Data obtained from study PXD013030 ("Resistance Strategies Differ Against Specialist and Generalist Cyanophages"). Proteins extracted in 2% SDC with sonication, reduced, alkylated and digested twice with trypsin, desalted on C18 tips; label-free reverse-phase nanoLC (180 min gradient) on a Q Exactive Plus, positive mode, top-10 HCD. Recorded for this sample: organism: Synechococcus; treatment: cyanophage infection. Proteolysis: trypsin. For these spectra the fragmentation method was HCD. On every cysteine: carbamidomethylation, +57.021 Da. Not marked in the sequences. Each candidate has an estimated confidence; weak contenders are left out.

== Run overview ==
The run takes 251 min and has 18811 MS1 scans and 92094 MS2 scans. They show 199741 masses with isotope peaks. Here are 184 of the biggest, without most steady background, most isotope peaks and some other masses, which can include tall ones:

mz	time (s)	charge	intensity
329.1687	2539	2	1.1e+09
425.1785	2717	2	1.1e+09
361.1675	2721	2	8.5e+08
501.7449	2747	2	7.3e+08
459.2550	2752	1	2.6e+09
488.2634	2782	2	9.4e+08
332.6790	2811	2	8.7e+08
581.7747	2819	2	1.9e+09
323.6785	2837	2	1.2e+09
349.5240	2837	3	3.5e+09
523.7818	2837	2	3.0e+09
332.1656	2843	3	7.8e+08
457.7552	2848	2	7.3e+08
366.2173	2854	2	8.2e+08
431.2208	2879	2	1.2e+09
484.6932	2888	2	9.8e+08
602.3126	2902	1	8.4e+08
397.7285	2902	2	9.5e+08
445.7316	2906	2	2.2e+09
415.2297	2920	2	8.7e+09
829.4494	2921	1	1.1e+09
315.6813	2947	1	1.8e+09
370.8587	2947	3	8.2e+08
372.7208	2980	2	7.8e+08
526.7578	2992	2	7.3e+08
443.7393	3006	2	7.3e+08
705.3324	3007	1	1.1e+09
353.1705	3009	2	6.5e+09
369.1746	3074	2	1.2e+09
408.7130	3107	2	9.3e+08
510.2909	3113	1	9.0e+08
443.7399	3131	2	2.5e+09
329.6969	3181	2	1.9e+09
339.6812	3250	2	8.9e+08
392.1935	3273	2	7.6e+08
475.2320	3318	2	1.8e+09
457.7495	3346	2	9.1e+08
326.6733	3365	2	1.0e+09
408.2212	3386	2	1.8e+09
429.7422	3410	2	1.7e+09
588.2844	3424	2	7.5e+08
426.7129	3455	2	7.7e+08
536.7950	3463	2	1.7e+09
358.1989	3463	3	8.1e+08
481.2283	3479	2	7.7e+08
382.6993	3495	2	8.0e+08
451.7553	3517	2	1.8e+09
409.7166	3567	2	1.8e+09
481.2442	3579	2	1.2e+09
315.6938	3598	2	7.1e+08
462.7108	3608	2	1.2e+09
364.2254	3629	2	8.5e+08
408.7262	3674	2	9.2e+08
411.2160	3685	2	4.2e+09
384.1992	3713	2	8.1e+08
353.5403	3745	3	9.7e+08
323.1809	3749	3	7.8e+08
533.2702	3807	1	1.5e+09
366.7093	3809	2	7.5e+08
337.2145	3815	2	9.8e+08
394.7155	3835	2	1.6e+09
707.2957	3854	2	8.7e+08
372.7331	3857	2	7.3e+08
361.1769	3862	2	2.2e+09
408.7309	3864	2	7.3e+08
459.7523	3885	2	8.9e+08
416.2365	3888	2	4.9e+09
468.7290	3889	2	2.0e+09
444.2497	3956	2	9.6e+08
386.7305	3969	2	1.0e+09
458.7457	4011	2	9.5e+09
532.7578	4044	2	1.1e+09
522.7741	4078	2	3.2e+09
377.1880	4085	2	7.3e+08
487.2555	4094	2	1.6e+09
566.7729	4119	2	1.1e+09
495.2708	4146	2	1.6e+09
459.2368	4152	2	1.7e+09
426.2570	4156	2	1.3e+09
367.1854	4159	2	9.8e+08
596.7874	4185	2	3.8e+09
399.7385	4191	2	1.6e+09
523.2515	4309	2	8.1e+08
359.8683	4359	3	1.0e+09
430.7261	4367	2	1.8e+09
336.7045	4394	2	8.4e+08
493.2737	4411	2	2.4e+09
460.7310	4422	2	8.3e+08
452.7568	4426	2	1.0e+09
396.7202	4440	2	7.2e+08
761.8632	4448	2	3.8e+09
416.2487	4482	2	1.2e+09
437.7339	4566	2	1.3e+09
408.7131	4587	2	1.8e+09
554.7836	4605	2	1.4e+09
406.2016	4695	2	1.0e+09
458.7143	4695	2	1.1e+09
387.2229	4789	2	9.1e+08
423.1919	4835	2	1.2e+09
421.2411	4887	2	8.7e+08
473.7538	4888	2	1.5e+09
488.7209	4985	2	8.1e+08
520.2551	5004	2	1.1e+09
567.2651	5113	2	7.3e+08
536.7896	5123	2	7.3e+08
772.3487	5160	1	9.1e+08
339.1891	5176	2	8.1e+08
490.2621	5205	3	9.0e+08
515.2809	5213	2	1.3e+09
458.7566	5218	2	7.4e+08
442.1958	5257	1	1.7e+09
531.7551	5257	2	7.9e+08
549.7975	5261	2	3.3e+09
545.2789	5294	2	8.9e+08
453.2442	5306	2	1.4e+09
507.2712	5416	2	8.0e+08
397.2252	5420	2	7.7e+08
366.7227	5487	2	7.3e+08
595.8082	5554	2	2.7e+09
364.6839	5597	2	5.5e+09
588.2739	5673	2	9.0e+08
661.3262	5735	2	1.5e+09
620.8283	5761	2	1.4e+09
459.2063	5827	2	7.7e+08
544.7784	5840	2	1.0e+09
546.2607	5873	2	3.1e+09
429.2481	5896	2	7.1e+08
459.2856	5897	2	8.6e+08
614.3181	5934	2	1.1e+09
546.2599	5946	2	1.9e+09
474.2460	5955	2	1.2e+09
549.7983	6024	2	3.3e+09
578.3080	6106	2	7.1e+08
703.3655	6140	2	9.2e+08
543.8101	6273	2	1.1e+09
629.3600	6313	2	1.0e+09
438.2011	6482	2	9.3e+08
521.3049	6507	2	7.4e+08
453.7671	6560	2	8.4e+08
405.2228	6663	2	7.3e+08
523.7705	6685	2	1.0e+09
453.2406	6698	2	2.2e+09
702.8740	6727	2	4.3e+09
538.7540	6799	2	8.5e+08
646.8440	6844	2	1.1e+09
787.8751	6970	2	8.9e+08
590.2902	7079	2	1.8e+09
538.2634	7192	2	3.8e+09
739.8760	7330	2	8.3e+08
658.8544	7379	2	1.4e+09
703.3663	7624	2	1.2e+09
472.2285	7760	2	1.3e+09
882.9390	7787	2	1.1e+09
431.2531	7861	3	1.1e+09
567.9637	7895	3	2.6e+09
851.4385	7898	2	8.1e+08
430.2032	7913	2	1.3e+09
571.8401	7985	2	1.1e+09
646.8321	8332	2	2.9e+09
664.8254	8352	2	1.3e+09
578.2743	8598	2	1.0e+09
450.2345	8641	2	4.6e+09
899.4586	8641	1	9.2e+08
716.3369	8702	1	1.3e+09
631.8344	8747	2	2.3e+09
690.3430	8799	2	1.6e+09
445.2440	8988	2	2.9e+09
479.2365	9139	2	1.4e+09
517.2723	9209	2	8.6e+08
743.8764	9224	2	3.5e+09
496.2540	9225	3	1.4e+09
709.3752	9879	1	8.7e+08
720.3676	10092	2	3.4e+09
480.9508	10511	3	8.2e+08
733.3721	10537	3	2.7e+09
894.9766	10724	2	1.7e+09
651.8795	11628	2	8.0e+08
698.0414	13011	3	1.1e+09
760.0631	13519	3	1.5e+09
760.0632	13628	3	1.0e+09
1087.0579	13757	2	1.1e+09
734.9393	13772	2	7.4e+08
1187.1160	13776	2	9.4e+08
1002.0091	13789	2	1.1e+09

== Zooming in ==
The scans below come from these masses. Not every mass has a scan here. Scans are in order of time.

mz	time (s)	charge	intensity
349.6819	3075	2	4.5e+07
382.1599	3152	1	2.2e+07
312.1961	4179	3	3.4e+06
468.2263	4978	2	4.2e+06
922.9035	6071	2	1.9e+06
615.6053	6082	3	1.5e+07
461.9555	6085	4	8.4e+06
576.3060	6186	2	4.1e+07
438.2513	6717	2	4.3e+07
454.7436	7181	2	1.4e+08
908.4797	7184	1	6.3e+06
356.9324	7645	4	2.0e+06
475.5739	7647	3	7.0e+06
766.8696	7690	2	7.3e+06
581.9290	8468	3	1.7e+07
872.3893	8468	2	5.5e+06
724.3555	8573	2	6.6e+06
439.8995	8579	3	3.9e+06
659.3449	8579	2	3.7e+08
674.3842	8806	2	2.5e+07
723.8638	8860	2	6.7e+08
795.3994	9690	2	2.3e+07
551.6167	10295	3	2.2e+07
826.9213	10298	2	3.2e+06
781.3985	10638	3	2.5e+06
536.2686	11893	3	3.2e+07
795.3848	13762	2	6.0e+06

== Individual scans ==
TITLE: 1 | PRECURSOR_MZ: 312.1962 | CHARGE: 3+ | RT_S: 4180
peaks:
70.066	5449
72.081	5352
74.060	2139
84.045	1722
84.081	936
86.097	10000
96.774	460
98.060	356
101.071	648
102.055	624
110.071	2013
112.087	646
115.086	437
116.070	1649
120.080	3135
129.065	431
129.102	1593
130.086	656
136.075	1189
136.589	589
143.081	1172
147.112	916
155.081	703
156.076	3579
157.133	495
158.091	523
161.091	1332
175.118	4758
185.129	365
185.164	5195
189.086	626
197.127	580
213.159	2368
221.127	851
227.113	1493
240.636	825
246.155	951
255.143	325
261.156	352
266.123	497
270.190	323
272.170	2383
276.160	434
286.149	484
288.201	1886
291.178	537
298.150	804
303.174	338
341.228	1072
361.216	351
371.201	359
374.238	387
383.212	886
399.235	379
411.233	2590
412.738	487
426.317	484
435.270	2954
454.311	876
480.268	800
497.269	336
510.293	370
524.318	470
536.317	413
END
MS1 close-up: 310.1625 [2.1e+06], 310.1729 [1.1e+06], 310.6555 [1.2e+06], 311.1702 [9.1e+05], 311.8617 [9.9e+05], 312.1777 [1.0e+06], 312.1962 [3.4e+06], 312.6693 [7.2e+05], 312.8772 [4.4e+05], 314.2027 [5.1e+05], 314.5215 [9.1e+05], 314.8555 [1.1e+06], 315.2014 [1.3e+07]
What each peak is: 70.066 (immonium P), 86.097 (immonium L/I), 110.071 (immonium H), 112.087 (immonium R-NH3), 158.091 (y1-NH3), 175.118 (y1), 240.636 (y4++), 246.155 (y2), 270.190 (b2), 341.228 (b3), 383.212 (y3), 426.317 (a4), 454.311 (b4), 480.268 (y4)
Interpretation: RLALPHAR via the M+1 peak (0.99)

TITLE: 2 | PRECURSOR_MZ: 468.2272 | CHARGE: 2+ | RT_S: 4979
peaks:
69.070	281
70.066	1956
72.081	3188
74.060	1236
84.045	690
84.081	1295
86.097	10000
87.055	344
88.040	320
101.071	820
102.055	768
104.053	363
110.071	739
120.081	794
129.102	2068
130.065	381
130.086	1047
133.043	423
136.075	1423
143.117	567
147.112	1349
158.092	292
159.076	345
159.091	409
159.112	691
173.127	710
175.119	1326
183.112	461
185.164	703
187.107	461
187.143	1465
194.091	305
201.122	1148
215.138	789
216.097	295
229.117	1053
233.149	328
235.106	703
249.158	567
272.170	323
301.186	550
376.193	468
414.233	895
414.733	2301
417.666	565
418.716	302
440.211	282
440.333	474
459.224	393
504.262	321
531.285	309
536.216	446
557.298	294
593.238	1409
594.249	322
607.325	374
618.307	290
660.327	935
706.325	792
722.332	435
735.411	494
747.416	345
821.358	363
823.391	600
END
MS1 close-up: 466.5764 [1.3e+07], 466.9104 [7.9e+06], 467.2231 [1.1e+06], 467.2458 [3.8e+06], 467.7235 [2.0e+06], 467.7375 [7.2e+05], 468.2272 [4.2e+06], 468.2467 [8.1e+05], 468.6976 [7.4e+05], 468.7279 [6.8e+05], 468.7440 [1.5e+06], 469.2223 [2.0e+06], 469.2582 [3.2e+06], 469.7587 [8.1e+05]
What each peak is: none made
Interpretation: no peptide assigned

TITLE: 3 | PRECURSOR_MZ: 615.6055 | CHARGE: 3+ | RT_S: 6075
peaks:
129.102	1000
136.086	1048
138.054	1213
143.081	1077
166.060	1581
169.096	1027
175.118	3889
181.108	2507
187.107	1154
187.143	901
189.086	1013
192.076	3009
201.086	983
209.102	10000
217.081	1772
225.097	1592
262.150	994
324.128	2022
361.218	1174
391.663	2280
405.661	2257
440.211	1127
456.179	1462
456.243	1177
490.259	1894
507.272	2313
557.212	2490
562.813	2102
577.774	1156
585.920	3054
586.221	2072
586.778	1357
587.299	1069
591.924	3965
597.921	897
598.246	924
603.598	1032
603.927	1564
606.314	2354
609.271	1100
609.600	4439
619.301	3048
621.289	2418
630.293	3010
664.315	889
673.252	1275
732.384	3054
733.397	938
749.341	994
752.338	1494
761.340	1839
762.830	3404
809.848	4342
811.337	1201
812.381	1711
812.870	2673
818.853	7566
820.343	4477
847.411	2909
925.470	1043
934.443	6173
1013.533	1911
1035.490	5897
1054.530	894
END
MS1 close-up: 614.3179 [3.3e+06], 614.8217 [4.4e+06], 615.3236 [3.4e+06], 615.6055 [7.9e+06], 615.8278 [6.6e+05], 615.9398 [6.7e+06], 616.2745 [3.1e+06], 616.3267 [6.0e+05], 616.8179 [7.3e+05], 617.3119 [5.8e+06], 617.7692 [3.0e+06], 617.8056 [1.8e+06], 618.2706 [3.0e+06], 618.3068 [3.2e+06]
What each peak is: 169.096 (internal VS-H2O), 175.118 (y1), 181.108 (a2), 187.107 (internal VS), 189.086 (internal TS), 209.102 (b2), 225.097 (internal SH), 262.150 (y2), 324.128 (b3), 361.218 (y3), 405.661 (b7++), 456.179 (b8++), 490.259 (y4), 557.212 (b10++), 577.774 (y10-H2O++), 586.221 (b5), 586.778 (y10++), 591.924 (y15+++), 609.600 (prec-H2O+++), 619.301 (y5), 621.289 (y11-H2O++), 630.293 (y11++), 673.252 (b6), 732.384 (y6), 752.338 (y13-H2O++), 761.340 (y13++), 809.848 (y14-H2O++), 818.853 (y14++), 847.411 (y7), 934.443 (y8), 1035.490 (y9)
Interpretation: AHDFDSHTSDLEEVSR (0.99)

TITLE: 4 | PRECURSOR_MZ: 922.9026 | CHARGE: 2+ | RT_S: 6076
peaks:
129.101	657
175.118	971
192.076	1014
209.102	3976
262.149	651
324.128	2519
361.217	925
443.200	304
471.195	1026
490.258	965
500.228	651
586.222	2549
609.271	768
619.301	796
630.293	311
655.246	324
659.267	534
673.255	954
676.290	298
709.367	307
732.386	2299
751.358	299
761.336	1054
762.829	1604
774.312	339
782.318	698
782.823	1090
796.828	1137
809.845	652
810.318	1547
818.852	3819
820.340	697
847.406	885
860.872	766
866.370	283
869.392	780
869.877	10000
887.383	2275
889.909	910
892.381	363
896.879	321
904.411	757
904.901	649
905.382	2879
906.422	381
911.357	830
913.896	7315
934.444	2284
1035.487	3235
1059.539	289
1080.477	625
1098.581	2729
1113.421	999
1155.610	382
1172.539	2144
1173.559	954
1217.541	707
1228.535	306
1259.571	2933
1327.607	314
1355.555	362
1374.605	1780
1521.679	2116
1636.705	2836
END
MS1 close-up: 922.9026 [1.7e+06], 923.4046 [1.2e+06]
Same neutral mass as scan 3, at another charge and at about the same time. The peaks in common include scan 3's y5, y6, y7, y8, y9, y11++, y13++ and y14++.
What each peak is: 175.118 (y1), 209.102 (b2), 262.149 (y2), 324.128 (b3), 361.217 (y3), 443.200 (a4), 471.195 (b4), 490.258 (y4), 586.222 (b5), 619.301 (y5), 630.293 (y11++), 655.246 (b6-H2O), 673.255 (b6), 732.386 (y6), 761.336 (y13++), 782.318 (a7), 809.845 (y14-H2O++), 810.318 (b7), 818.852 (y14++), 847.406 (y7), 887.383 (y15++), 911.357 (b8), 913.896 (prec-H2O++), 934.444 (y8), 1035.487 (y9), 1113.421 (b10), 1172.539 (y10), 1259.571 (y11), 1355.555 (b12), 1374.605 (y12), 1521.679 (y13), 1636.705 (y14)
Interpretation: AHDFDSHTSDLEEVSR (0.99)

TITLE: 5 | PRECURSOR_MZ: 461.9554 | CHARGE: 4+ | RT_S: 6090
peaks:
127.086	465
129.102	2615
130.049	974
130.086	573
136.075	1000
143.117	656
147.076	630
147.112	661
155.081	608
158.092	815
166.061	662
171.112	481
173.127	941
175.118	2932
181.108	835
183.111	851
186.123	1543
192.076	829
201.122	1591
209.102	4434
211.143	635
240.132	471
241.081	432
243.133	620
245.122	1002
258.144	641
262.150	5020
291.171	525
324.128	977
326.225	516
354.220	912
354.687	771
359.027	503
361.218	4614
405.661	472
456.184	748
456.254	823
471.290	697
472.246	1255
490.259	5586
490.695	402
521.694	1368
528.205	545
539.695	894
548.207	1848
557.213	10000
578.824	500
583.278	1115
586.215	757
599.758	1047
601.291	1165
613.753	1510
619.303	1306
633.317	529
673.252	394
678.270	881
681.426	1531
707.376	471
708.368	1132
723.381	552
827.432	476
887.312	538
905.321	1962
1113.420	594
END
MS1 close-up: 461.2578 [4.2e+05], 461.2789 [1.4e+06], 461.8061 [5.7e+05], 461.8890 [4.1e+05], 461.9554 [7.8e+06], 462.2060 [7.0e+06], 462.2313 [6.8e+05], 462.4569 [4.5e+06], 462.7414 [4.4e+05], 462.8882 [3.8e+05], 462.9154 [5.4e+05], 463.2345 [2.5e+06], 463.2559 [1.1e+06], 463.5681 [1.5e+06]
Same neutral mass as scan 4, at another charge and at about the same time. The peaks in common include that scan's b5, b6, b10, y1, y2, y3, y4 and y5.
What each peak is: 158.092 (y1-NH3), 175.118 (y1), 181.108 (a2), 209.102 (b2), 243.133 (internal LE), 245.122 (y2-NH3), 262.150 (y2), 324.128 (b3), 361.218 (y3), 405.661 (b7++), 456.184 (b8++), 472.246 (y4-H2O), 490.259 (y4), 490.695 (b9-H2O++), 548.207 (b10-H2O++), 557.213 (b10++), 586.215 (b5), 601.291 (y5-H2O), 613.753 (b11++), 619.303 (y5), 673.252 (b6), 678.270 (b12++), 1113.420 (b10)
Interpretation: AHDFDSHTSDLEEVSR (0.99)

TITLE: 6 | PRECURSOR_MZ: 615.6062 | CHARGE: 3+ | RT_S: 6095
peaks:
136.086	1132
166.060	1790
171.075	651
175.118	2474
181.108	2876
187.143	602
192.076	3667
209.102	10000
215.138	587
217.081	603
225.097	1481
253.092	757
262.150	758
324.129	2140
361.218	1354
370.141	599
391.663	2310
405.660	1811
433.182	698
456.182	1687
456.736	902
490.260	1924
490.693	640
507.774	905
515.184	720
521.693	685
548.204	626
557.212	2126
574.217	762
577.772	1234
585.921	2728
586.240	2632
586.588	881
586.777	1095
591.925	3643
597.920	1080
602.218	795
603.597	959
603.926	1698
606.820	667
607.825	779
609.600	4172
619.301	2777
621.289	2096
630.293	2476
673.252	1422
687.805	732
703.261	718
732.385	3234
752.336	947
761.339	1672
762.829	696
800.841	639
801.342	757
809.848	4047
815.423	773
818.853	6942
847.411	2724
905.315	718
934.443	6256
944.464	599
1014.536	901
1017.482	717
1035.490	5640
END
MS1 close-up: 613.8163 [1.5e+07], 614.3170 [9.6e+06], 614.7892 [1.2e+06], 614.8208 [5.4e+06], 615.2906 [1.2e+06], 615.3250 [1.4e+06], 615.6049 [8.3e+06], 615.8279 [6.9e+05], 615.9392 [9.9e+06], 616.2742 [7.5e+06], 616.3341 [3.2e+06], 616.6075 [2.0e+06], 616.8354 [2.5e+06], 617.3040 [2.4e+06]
Same precursor as scan 3 and at about the same time. Shared peaks include scan 3's y7, y8, y9, y10++, y11++, y13++, y14++ and y15+++.
What each peak is: 175.118 (y1), 181.108 (a2), 209.102 (b2), 225.097 (internal SH), 253.092 (internal HD), 262.150 (y2), 324.129 (b3), 361.218 (y3), 405.660 (b7++), 456.182 (b8++), 490.260 (y4), 490.693 (b9-H2O++), 515.184 (internal HDFD), 548.204 (b10-H2O++), 557.212 (b10++), 577.772 (y10-H2O++), 586.777 (y10++), 591.925 (y15+++), 609.600 (prec-H2O+++), 619.301 (y5), 621.289 (y11-H2O++), 630.293 (y11++), 673.252 (b6), 687.805 (y12++), 732.385 (y6), 752.336 (y13-H2O++), 761.339 (y13++), 809.848 (y14-H2O++), 818.853 (y14++), 847.411 (y7), 934.443 (y8), 1017.482 (y9-H2O), 1035.490 (y9)
Interpretation: AHDFDSHTSDLEEVSR (0.99)

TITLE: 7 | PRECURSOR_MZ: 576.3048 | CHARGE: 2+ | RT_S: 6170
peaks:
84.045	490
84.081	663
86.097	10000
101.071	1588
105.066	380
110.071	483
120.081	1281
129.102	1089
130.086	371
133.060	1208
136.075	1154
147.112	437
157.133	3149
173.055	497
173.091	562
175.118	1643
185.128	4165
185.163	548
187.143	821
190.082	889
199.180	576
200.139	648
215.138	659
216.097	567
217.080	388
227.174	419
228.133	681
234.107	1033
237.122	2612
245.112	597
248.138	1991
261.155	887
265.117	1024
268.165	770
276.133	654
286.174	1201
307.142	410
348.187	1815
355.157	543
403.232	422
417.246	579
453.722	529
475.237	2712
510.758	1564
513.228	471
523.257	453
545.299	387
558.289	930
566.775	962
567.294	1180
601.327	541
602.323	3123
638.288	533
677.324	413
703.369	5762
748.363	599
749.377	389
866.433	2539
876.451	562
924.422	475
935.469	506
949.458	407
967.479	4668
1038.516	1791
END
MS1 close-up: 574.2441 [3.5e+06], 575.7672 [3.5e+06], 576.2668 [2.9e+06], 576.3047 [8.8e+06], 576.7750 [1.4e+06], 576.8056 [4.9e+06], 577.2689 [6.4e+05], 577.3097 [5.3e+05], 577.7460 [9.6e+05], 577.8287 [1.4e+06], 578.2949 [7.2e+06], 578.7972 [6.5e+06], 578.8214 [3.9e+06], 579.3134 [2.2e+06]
What each peak is: 84.045 (immonium E-H2O), 86.097 (immonium L/I), 101.071 (immonium Q), 136.075 (immonium Y), 157.133 (a2), 173.091 (internal AT), 175.118 (y1), 185.128 (b2), 237.122 (internal TY-CO), 265.117 (internal TY), 268.165 (b3-H2O), 286.174 (b3), 417.246 (y3), 475.237 (y8-H2O++), 510.758 (y9-H2O++), 545.299 (y4), 567.294 (prec-H2O++), 602.323 (y5), 703.369 (y6), 866.433 (y7), 967.479 (y8), 1038.516 (y9)
Interpretation: IATYTGQLER (0.99)

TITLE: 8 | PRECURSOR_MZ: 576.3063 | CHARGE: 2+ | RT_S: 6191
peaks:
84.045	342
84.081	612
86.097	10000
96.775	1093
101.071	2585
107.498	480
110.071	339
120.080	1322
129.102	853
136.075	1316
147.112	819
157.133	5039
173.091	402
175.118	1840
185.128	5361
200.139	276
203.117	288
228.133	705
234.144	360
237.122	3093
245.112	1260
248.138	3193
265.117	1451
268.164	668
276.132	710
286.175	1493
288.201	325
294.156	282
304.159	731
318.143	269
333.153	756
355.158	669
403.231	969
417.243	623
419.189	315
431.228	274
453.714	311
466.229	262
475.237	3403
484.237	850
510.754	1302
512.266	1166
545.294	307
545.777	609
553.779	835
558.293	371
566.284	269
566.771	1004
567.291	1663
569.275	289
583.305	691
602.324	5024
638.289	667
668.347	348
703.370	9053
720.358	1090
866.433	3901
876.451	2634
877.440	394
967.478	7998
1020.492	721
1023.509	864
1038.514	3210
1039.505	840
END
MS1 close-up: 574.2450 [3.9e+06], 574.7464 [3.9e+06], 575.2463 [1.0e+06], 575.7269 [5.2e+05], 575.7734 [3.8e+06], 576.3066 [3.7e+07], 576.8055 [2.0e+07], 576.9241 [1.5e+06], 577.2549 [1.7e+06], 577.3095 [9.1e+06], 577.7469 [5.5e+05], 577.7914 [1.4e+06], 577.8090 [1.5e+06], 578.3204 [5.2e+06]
The same precursor as scan 7 and at about the same time. The peaks in common include scan 7's y1, y3, y4, y5, y6, y7, y8 and y9.
What each peak is: 84.045 (immonium E-H2O), 86.097 (immonium L/I), 101.071 (immonium Q), 136.075 (immonium Y), 157.133 (a2), 173.091 (internal AT), 175.118 (y1), 185.128 (b2), 237.122 (internal TY-CO), 265.117 (internal TY), 268.164 (b3-H2O), 286.175 (b3), 304.159 (y2), 417.243 (y3), 431.228 (b4-H2O), 475.237 (y8-H2O++), 484.237 (y8++), 510.754 (y9-H2O++), 545.294 (y4), 567.291 (prec-H2O++), 602.324 (y5), 703.370 (y6), 866.433 (y7), 967.478 (y8), 1038.514 (y9)
Interpretation: IATYTGQLER (0.99)

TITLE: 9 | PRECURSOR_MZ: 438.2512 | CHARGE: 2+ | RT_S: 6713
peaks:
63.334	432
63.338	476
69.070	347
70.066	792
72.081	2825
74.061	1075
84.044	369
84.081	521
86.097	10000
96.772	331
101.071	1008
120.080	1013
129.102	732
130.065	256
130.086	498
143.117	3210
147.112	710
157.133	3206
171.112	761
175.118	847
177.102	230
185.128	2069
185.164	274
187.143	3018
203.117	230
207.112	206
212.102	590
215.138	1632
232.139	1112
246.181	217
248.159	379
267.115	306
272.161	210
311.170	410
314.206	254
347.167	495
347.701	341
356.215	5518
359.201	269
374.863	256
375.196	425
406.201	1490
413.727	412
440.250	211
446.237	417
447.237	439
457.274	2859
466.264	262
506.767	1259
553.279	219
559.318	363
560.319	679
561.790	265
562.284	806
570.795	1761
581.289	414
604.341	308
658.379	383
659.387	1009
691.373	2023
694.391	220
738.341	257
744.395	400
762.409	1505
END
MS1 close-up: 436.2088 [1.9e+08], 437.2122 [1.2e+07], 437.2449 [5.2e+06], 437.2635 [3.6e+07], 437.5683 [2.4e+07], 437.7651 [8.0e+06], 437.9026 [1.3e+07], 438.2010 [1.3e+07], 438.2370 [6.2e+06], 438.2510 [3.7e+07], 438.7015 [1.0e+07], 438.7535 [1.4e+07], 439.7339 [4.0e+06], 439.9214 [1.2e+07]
What each peak is: 70.066 (immonium P), 72.081 (immonium V), 84.081 (immonium K-NH3), 86.097 (immonium L/I), 120.080 (immonium F), 129.102 (y1-H2O), 130.086 (y1-NH3), 147.112 (y1), 157.133 (a2), 185.128 (b2), 212.102 (internal PN), 246.181 (y2), 272.161 (b3), 311.170 (internal PNV), 440.250 (y4-NH3), 457.274 (y4), 604.341 (y5), 691.373 (y6), 744.395 (y7-H2O), 762.409 (y7)
Interpretation: IASFPNVK (0.90)

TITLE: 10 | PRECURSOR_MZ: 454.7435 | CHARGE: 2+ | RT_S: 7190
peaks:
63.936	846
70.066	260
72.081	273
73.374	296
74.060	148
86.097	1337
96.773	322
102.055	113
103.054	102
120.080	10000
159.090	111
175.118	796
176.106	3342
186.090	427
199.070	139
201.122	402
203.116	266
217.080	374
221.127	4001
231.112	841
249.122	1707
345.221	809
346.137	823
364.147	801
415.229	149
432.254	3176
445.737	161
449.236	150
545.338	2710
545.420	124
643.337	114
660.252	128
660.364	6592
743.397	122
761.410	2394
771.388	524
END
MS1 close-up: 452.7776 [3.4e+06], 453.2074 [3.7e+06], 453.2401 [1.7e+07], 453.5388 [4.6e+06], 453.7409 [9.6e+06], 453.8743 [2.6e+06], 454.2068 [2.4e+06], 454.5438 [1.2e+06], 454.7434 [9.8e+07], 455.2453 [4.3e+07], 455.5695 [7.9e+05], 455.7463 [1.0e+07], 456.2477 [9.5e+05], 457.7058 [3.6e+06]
What each peak is: 74.060 (a1), 86.097 (immonium L/I), 120.080 (immonium F), 175.118 (y1), 199.070 (b2-H2O), 201.122 (internal LS), 217.080 (b2), 345.221 (y3), 346.137 (b3-H2O), 364.147 (b3), 415.229 (y4-NH3), 432.254 (y4), 445.737 (prec-H2O++), 545.338 (y5)
Interpretation: TDFLSLGR (0.85)

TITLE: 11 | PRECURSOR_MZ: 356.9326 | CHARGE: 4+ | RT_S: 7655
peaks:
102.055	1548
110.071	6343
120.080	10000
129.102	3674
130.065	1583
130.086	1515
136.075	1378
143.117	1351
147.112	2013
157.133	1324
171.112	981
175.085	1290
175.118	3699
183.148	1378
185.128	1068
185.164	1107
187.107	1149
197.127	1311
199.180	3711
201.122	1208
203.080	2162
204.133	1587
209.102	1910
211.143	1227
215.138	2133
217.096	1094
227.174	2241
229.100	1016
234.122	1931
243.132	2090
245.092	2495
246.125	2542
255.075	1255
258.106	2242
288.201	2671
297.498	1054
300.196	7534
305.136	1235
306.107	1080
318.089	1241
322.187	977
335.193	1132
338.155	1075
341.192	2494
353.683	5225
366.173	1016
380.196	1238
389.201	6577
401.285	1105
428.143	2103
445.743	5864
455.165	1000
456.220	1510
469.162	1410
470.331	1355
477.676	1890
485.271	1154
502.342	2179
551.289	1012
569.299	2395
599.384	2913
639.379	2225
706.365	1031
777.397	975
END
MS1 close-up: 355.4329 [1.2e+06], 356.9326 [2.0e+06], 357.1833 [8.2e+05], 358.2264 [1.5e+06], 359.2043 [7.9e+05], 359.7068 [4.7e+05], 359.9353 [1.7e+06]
What each peak is: 110.071 (immonium H), 120.080 (immonium F), 129.102 (y1-H2O), 130.086 (y1-NH3), 147.112 (y1), 157.133 (internal IA-CO), 185.128 (internal IA), 187.107 (y2-NH3), 199.180 (internal II-CO), 204.133 (y2), 209.102 (internal AH), 227.174 (internal II), 234.122 (a2), 245.092 (b2-NH3), 297.498 (y8+++), 322.187 (internal IAH), 335.193 (y9+++), 341.192 (y3), 353.683 (y6++), 366.173 (internal HID), 380.196 (y7-H2O++), 389.201 (y7++), 445.743 (y8++), 456.220 (y4), 551.289 (y5-H2O), 569.299 (y5), 706.365 (y6), 777.397 (y7)
Interpretation: NFCIIAHIDHGK (0.99)

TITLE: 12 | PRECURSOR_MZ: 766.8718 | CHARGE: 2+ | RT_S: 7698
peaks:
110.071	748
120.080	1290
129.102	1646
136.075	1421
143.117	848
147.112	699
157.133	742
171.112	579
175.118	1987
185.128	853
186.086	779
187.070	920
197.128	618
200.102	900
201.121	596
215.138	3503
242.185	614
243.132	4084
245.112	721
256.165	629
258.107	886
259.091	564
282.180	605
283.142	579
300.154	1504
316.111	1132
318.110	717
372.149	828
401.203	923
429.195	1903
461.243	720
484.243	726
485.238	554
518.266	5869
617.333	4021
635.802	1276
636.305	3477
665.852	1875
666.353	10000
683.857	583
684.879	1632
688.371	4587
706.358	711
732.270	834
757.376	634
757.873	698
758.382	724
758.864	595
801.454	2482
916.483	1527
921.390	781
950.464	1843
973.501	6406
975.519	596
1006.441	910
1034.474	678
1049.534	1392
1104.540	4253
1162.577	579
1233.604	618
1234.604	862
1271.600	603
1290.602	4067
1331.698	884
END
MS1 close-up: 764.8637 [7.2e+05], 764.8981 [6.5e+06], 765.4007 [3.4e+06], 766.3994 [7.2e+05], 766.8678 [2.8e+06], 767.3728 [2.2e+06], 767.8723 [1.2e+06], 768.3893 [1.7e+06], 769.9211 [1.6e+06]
What each peak is: 143.117 (internal AV-CO), 157.133 (internal LA-CO), 171.112 (internal AV), 175.118 (y1), 185.128 (internal LA), 187.070 (internal EG), 200.102 (internal QA), 215.138 (a2), 243.132 (b2), 300.154 (b3), 316.111 (internal EGE), 318.110 (internal GEM), 401.203 (a4), 429.195 (b4), 461.243 (y4), 518.266 (y5), 617.333 (y6), 688.371 (y7), 801.454 (y8), 916.483 (y9), 973.501 (y10), 1104.540 (y11), 1290.602 (y13)
Interpretation: IEGEMGDLAVGSQAR (0.99)

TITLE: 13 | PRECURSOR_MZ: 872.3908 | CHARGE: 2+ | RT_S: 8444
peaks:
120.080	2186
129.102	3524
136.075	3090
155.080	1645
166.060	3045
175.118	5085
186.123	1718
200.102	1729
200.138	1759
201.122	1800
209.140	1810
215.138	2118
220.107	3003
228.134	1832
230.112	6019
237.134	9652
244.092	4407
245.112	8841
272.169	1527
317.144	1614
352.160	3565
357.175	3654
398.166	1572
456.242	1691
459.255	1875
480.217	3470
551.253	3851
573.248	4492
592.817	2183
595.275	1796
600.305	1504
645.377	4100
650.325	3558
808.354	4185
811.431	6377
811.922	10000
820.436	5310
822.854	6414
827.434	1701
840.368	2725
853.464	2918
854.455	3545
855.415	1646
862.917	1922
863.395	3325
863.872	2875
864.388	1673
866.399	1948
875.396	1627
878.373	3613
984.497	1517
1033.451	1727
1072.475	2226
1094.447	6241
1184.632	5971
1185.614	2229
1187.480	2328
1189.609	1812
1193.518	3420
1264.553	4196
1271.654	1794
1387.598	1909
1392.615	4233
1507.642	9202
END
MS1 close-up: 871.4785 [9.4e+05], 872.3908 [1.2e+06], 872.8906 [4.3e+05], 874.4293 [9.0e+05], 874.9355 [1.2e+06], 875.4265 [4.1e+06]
What each peak is: 175.118 (y1), 200.102 (internal GAA), 209.140 (a2), 237.134 (b2), 244.092 (internal DGA), 352.160 (b3), 480.217 (b5), 551.253 (b6), 650.325 (b7), 822.854 (y14++), 863.872 (prec-NH3++), 866.399 (b9), 878.373 (y6), 1094.447 (y8), 1193.518 (y9), 1264.553 (y10), 1392.615 (y12), 1507.642 (y13)
Interpretation: VHDGAAVTDWMEQER (0.99)

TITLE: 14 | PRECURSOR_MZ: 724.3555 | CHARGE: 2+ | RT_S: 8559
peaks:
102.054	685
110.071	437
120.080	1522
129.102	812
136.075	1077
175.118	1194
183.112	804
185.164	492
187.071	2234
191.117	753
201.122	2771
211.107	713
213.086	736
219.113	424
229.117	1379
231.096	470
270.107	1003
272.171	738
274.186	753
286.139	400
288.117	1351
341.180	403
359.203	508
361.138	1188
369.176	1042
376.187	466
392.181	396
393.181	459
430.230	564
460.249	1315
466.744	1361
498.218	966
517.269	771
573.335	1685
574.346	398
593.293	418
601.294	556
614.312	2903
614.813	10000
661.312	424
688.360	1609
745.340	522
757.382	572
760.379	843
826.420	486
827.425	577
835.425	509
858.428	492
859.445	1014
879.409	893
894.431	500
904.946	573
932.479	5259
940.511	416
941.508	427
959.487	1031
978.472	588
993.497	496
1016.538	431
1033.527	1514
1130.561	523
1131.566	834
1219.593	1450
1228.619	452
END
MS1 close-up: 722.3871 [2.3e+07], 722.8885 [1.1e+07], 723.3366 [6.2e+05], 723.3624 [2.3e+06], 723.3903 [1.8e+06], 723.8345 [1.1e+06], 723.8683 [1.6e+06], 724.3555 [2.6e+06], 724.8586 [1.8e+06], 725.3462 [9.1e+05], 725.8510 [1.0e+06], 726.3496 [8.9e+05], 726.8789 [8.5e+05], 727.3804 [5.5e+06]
What each peak is: 102.054 (a1), 120.080 (immonium F), 175.118 (y1), 201.122 (a2), 211.107 (b2-H2O), 229.117 (b2), 270.107 (internal GET-H2O), 272.171 (y2), 286.139 (b3), 288.117 (internal GET), 359.203 (y3), 376.187 (internal FN[Deamidated]L), 460.249 (y4), 466.744 (y8++), 498.218 (b5-H2O), 517.269 (y9++), 573.335 (y5), 601.294 (y11-H2O++), 661.312 (internal PFN[Deamidated]LTS), 688.360 (y6), 835.425 (y7), 932.479 (y8), 1033.527 (y9), 1219.593 (y11)
Interpretation: EVGETPFN[Deamidated]LTSPR (0.99)

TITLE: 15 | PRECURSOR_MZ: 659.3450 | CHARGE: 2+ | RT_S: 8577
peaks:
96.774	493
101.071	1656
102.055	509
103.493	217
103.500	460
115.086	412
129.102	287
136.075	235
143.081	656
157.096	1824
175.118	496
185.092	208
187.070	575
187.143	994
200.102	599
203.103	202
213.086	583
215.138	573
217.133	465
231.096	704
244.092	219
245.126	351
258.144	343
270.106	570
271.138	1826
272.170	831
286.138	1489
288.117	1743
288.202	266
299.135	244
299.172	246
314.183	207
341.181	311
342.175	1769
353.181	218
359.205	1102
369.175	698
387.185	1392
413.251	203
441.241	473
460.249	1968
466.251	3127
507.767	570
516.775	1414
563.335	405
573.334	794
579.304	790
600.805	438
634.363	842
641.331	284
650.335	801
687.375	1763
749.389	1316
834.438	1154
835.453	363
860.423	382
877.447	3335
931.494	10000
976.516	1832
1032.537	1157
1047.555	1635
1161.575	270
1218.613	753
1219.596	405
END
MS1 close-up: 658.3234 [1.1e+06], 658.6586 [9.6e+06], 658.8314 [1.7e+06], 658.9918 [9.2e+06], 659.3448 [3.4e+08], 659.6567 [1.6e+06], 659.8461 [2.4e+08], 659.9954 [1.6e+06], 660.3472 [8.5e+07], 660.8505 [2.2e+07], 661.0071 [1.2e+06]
Against scan 14, this peptide measures about 130.02 Da lighter. Recurring here: that scan's y1, y2, y3, y4 and y5.
What each peak is: 102.055 (immonium E), 129.102 (a2), 157.096 (b2), 175.118 (y1), 185.092 (internal SP), 187.070 (internal GE), 187.143 (internal LT-CO), 203.103 (internal ET-CO), 213.086 (internal ET-H2O), 215.138 (internal LT), 217.133 (internal PF-CO), 231.096 (internal ET), 245.126 (internal PF), 258.144 (a3), 270.106 (internal GET-H2O), 272.170 (y2), 286.138 (b3), 288.117 (internal GET), 342.175 (y3-NH3), 359.205 (y3), 369.175 (b4-H2O), 387.185 (b4), 460.249 (y4), 466.251 (y8++), 507.767 (y9-H2O++), 516.775 (y9++), 573.334 (y5), 600.805 (y11-H2O++), 650.335 (prec-H2O++), 687.375 (y6), 834.438 (y7), 931.494 (y8), 1032.537 (y9), 1161.575 (y10), 1218.613 (y11)
Interpretation: VGETPFNLTSPR (0.99)

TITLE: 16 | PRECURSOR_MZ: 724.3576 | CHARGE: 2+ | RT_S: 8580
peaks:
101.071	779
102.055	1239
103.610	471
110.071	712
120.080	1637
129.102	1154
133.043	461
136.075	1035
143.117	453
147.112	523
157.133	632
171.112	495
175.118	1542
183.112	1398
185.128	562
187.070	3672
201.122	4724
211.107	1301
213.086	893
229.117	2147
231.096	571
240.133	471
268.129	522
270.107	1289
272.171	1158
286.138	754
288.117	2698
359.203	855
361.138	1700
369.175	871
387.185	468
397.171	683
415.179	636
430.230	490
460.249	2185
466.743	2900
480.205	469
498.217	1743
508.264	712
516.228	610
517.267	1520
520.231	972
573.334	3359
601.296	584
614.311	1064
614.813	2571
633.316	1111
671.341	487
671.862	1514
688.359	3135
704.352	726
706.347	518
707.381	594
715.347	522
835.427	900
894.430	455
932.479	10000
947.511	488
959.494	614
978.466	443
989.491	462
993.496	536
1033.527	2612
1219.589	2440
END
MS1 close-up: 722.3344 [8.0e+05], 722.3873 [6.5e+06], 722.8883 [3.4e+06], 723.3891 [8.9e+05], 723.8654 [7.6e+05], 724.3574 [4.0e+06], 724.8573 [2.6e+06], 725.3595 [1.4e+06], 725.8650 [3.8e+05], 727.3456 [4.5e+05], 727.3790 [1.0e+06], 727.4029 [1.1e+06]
Same precursor as scan 14 and at about the same time. Recurring here: that scan's y5, y6, y7, y8, y8++, y9, y9++ and y11.
What each peak is: 102.055 (a1), 120.080 (immonium F), 175.118 (y1), 187.070 (internal GE), 201.122 (a2), 211.107 (b2-H2O), 213.086 (internal ET-H2O), 229.117 (b2), 231.096 (internal ET), 268.129 (b3-H2O), 270.107 (internal GET-H2O), 272.171 (y2), 286.138 (b3), 288.117 (internal GET), 359.203 (y3), 387.185 (a4), 397.171 (b4-H2O), 415.179 (b4), 460.249 (y4), 466.743 (y8++), 498.217 (b5-H2O), 508.264 (y9-H2O++), 516.228 (b5), 517.267 (y9++), 573.334 (y5), 601.296 (y11-H2O++), 688.359 (y6), 715.347 (prec-H2O++), 835.427 (y7), 932.479 (y8), 1033.527 (y9), 1219.589 (y11)
Interpretation: EVGETPFN[Deamidated]LTSPR (0.99)

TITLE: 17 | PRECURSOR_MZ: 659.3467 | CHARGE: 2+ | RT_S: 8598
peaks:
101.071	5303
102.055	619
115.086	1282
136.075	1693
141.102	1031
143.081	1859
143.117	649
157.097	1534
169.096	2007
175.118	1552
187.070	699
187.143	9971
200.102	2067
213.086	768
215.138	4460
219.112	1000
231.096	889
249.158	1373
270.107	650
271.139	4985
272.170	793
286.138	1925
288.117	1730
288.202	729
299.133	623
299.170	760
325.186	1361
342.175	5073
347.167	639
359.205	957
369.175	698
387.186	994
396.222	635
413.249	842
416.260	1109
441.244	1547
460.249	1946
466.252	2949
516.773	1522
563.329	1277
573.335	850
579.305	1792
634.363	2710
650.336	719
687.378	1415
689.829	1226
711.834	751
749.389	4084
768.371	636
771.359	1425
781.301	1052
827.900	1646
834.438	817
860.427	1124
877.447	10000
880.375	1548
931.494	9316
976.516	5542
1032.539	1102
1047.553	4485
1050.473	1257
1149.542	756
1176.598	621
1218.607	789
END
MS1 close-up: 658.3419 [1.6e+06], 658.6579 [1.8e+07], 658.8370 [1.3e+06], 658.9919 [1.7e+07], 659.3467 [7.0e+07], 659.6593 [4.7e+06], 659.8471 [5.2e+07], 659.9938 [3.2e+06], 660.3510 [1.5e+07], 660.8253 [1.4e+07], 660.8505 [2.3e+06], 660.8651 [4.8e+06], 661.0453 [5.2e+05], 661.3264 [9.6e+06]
The same precursor as scan 15 and at about the same time. The peaks in common include scan 15's y5, y6, y7, y8, y8++, y9, y9++ and y11.
What each peak is: 102.055 (immonium E), 157.097 (b2), 175.118 (y1), 270.107 (internal GET-H2O), 272.170 (y2), 286.138 (b3), 288.117 (internal GET), 342.175 (y3-NH3), 359.205 (y3), 369.175 (b4-H2O), 387.186 (b4), 460.249 (y4), 466.252 (y8++), 516.773 (y9++), 573.335 (y5), 650.336 (prec-H2O++), 687.378 (y6), 834.438 (y7), 931.494 (y8), 1032.539 (y9), 1218.607 (y11)
Interpretation: VGETPFNLTSPR (0.90)

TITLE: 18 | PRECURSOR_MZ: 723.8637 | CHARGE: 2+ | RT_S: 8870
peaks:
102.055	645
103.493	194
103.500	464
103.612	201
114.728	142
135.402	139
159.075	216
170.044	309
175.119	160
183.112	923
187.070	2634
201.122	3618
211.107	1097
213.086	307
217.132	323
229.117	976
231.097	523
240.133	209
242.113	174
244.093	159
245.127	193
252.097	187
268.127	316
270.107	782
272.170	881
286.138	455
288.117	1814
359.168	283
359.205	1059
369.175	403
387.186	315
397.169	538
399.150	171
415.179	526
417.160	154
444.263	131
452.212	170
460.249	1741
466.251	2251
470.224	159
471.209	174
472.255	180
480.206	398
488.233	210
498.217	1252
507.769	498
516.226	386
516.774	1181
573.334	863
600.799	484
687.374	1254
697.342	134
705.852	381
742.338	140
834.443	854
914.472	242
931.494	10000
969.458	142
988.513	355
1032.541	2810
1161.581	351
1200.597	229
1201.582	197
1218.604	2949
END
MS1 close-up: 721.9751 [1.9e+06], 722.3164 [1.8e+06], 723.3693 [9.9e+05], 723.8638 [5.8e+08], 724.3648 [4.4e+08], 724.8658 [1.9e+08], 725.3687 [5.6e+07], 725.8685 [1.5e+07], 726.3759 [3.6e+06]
Against scan 14, this peptide measures about 0.98 Da lighter. Shared peaks include that scan's b2, b3, y1, y2, y3, y4 and y5. Moved by the same mass, divided by the ion's charge: scan 14's y6 to 687.374, y7 to 834.443, y8 to 931.494, y8++ to 466.251, y9 to 1032.541.
What each peak is: 102.055 (a1), 159.075 (internal GE-CO), 175.119 (y1), 187.070 (internal GE), 201.122 (a2), 211.107 (b2-H2O), 213.086 (internal ET-H2O), 217.132 (internal PF-CO), 229.117 (b2), 231.097 (internal ET), 245.127 (internal PF), 268.127 (b3-H2O), 270.107 (internal GET-H2O), 272.170 (y2), 286.138 (b3), 288.117 (internal GET), 359.168 (internal PFN), 359.205 (y3), 387.186 (a4), 397.169 (b4-H2O), 415.179 (b4), 460.249 (y4), 466.251 (y8++), 472.255 (internal PFNL), 488.233 (a5), 498.217 (b5-H2O), 507.769 (y9-H2O++), 516.226 (b5), 516.774 (y9++), 573.334 (y5), 600.799 (y11-H2O++), 687.374 (y6), 742.338 (b7-H2O), 834.443 (y7), 914.472 (y8-NH3), 931.494 (y8), 969.458 (b9-H2O), 1032.541 (y9), 1161.581 (y10), 1200.597 (y11-H2O), 1201.582 (y11-NH3), 1218.604 (y11)
Interpretation: EVGETPFNLTSPR (0.99)

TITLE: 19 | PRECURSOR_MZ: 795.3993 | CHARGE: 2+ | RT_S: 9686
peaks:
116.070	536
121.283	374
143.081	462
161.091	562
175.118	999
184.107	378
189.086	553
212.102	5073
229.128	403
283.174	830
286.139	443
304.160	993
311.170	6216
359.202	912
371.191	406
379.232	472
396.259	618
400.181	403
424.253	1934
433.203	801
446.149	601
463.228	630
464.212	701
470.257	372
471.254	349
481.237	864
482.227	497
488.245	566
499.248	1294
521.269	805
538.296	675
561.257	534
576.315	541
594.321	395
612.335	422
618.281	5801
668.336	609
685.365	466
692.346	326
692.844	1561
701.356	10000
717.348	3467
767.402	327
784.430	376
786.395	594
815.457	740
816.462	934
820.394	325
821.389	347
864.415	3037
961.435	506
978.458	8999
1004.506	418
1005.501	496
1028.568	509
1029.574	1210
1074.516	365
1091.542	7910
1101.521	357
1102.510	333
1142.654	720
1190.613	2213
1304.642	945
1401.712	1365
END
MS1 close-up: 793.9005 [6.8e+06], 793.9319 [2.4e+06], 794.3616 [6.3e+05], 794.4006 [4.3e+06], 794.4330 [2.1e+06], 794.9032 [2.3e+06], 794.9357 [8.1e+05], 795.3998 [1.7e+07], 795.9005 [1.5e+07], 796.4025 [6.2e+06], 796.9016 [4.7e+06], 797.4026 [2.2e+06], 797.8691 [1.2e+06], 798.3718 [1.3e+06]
What each peak is: 161.091 (a2), 175.118 (y1), 184.107 (internal PN-CO), 189.086 (b2), 212.102 (internal PN), 286.139 (b3), 304.160 (y2), 311.170 (internal PNV), 400.181 (b4), 424.253 (internal PNVI), 433.203 (y3), 471.254 (a5), 481.237 (b5-H2O), 482.227 (b5-NH3), 499.248 (b5), 538.296 (internal PNVIN), 561.257 (y4), 594.321 (b6-H2O), 612.335 (b6), 618.281 (y5), 685.365 (internal PNVINF), 692.346 (y12-H2O++), 692.844 (y12-NH3++), 701.356 (y12++), 717.348 (y6), 786.395 (prec-H2O++), 864.415 (y7), 961.435 (y8-NH3), 978.458 (y8), 1074.516 (y9-NH3), 1091.542 (y9), 1190.613 (y10), 1304.642 (y11), 1401.712 (y12)
Interpretation: STPNVINFVGQEER (0.99)

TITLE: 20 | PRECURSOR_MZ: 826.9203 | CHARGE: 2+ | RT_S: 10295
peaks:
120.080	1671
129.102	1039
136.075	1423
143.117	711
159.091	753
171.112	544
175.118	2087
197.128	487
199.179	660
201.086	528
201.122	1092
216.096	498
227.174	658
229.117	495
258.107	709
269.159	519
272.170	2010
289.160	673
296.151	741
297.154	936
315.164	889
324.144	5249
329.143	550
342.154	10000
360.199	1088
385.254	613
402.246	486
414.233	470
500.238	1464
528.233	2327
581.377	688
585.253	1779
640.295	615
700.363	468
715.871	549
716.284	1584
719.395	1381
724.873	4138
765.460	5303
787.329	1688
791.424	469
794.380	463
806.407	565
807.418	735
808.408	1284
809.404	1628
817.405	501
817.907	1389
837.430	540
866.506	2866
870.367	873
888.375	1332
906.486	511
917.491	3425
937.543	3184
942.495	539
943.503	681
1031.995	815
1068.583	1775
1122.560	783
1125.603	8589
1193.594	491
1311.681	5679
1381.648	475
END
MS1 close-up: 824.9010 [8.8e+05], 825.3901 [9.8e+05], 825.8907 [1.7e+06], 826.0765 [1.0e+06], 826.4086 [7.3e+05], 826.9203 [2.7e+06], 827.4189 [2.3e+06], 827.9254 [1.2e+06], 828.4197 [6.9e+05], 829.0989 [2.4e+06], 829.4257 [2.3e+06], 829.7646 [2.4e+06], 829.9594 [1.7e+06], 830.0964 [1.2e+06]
What each peak is: 120.080 (immonium F), 159.091 (immonium W), 175.118 (y1), 197.128 (internal PV), 272.170 (y2), 324.144 (b3-H2O), 342.154 (b3), 385.254 (y3), 500.238 (a4), 528.233 (b4), 581.377 (y5), 585.253 (b5), 715.871 (y13-H2O++), 724.873 (y13++), 765.460 (y7), 787.329 (b7), 817.907 (prec-H2O++), 866.506 (y8), 870.367 (b8-H2O), 888.375 (b8), 937.543 (y9), 1068.583 (y10), 1125.603 (y11), 1311.681 (y12)
Interpretation: GFHWGMATPSPVLPR (0.99)

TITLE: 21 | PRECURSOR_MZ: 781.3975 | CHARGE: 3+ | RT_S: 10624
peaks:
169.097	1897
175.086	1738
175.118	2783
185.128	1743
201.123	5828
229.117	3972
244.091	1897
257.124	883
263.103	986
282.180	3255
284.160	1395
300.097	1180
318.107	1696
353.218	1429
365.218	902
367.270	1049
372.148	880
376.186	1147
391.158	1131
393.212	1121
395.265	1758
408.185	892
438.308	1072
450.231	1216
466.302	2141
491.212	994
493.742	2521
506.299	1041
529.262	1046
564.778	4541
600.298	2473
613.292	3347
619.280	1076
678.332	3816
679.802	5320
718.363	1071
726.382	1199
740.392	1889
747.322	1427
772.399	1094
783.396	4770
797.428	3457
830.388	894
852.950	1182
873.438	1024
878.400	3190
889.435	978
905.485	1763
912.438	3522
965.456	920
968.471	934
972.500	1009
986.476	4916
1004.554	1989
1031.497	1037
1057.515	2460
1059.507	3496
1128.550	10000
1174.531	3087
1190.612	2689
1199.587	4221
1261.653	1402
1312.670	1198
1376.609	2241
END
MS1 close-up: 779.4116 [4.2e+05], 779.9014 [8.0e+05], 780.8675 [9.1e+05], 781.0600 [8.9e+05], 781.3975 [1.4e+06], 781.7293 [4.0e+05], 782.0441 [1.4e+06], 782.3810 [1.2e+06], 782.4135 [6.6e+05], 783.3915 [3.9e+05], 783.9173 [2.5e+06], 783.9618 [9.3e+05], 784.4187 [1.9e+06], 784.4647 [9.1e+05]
What each peak is: 175.118 (y1), 201.123 (a2), 229.117 (b2), 282.180 (internal PAL), 372.148 (internal DQQ), 376.186 (b3), 391.158 (internal FDQ), 393.212 (y6-H2O++), 450.231 (y7-H2O++), 491.212 (b4), 564.778 (y10++), 600.298 (y11++), 740.392 (y14-NH3++), 747.322 (b6), 797.428 (y15++), 852.950 (y16-NH3++), 1031.497 (y9), 1128.550 (y10), 1199.587 (y11), 1312.670 (y12)
Interpretation: DLFDQQPALIAPGGNAYTHRR via the M+2 peak (0.98)

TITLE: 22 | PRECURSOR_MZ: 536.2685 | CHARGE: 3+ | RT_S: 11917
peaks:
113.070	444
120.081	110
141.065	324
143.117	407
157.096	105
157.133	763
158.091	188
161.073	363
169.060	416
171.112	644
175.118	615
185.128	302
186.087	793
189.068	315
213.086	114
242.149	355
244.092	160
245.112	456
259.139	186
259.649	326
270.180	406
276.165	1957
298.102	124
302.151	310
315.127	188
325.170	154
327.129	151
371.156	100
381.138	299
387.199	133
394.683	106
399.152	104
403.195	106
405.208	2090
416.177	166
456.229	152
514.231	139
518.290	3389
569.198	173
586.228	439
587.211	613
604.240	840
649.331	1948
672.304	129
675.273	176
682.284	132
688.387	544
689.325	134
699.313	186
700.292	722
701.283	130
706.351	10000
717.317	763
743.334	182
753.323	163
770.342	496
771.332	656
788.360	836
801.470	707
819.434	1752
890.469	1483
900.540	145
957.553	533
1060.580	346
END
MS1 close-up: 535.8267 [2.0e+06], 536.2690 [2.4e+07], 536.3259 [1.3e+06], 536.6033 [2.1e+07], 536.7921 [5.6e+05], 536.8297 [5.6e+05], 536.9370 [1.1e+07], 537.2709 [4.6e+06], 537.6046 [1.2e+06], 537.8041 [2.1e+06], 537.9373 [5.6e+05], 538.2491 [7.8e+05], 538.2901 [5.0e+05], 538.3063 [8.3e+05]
What each peak is: 157.133 (internal IA-CO), 158.091 (a2), 161.073 (internal MG-CO), 169.060 (b2-NH3), 175.118 (y1), 185.128 (internal IA), 186.087 (b2), 189.068 (internal MG), 242.149 (internal GIA), 244.092 (internal NE), 259.139 (y2-NH3), 259.649 (y4++), 276.165 (y2), 298.102 (b3-NH3), 302.151 (internal MGI), 315.127 (b3), 325.170 (y5++), 387.199 (y3-H2O), 399.152 (b4-NH3), 405.208 (y3), 416.177 (b4), 518.290 (y4), 586.228 (b6-H2O), 587.211 (b6-NH3), 604.240 (b6), 649.331 (y5), 689.325 (y6-NH3), 699.313 (b7-H2O), 700.292 (b7-NH3), 706.351 (y6), 717.317 (b7), 770.342 (b8-H2O), 771.332 (b8-NH3), 788.360 (b8), 819.434 (y7), 890.469 (y8), 1060.580 (y10)
Interpretation: ANETMGIALGMIETR (0.99)
Further peaks fit a co-eluting peptide: IGVLEALIDK, 2+, precursor 535.83. Ions: 171.112 (b2), 270.180 (b3), 688.387 (y6), 801.470 (y7), 900.540 (y8), 957.553 (y9)

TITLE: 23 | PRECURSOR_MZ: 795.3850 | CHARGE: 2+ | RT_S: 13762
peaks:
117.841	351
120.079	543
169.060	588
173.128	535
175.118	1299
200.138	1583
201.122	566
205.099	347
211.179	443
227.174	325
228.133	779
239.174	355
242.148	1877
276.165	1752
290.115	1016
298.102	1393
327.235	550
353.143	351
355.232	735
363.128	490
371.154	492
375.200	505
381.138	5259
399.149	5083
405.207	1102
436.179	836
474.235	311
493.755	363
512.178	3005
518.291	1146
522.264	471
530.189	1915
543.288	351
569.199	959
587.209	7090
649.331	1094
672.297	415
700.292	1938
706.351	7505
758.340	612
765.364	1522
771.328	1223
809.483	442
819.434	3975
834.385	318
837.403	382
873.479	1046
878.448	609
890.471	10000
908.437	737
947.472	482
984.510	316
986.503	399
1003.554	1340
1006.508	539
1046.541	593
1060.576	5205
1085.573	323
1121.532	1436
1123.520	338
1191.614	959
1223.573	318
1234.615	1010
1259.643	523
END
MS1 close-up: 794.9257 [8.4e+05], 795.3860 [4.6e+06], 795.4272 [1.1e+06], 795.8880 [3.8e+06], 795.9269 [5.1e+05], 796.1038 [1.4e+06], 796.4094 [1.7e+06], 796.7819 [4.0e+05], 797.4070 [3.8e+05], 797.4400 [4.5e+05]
Against scan 22, this peptide measures about 17.03 Da lighter. Recurring here: scan 22's y2, y3, y4, y5, y6, y7, y8 and y10. Shifted by that mass: scan 22's b2 to 169.060, b3 to 298.102, b4 to 399.149, b6 to 587.209, b7 to 700.292.
What each peak is: 169.060 (b2), 175.118 (y1), 242.148 (internal GIA), 276.165 (y2), 290.115 (internal TMG), 298.102 (b3), 355.232 (internal GIAL), 371.154 (a4), 381.138 (b4-H2O), 399.149 (b4), 405.207 (y3), 512.178 (b5-H2O), 518.291 (y4), 530.189 (b5), 569.199 (b6-H2O), 587.209 (b6), 649.331 (y5), 672.297 (a7), 700.292 (b7), 706.351 (y6), 771.328 (b8), 819.434 (y7), 890.471 (y8), 1003.554 (y9), 1060.576 (y10), 1191.614 (y11)
Interpretation: AN[Ammonia-loss]ETMGIALGMIETR (0.70)

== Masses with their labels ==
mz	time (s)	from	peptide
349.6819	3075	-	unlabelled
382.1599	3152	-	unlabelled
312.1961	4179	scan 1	RLALPHAR via the M+1 peak
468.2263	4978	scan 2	unlabelled
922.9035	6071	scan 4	AHDFDSHTSDLEEVSR
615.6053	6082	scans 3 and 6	AHDFDSHTSDLEEVSR
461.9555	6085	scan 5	AHDFDSHTSDLEEVSR
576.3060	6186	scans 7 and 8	IATYTGQLER
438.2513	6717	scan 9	IASFPNVK
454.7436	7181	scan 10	TDFLSLGR
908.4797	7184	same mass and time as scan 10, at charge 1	TDFLSLGR
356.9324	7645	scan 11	NFCIIAHIDHGK
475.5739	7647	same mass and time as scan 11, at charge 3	NFCIIAHIDHGK
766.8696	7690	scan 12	IEGEMGDLAVGSQAR
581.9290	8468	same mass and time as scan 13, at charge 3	VHDGAAVTDWMEQER
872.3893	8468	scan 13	VHDGAAVTDWMEQER
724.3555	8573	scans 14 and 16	EVGETPFN[Deamidated]LTSPR
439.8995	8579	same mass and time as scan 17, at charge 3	VGETPFNLTSPR
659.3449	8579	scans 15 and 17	VGETPFNLTSPR
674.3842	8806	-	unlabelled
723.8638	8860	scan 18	EVGETPFNLTSPR
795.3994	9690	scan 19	STPNVINFVGQEER
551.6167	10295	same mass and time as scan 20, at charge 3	GFHWGMATPSPVLPR
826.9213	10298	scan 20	GFHWGMATPSPVLPR
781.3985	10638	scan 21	DLFDQQPALIAPGGNAYTHRR via the M+2 peak
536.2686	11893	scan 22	ANETMGIALGMIETR
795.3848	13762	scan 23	AN[Ammonia-loss]ETMGIALGMIETR (uncertain)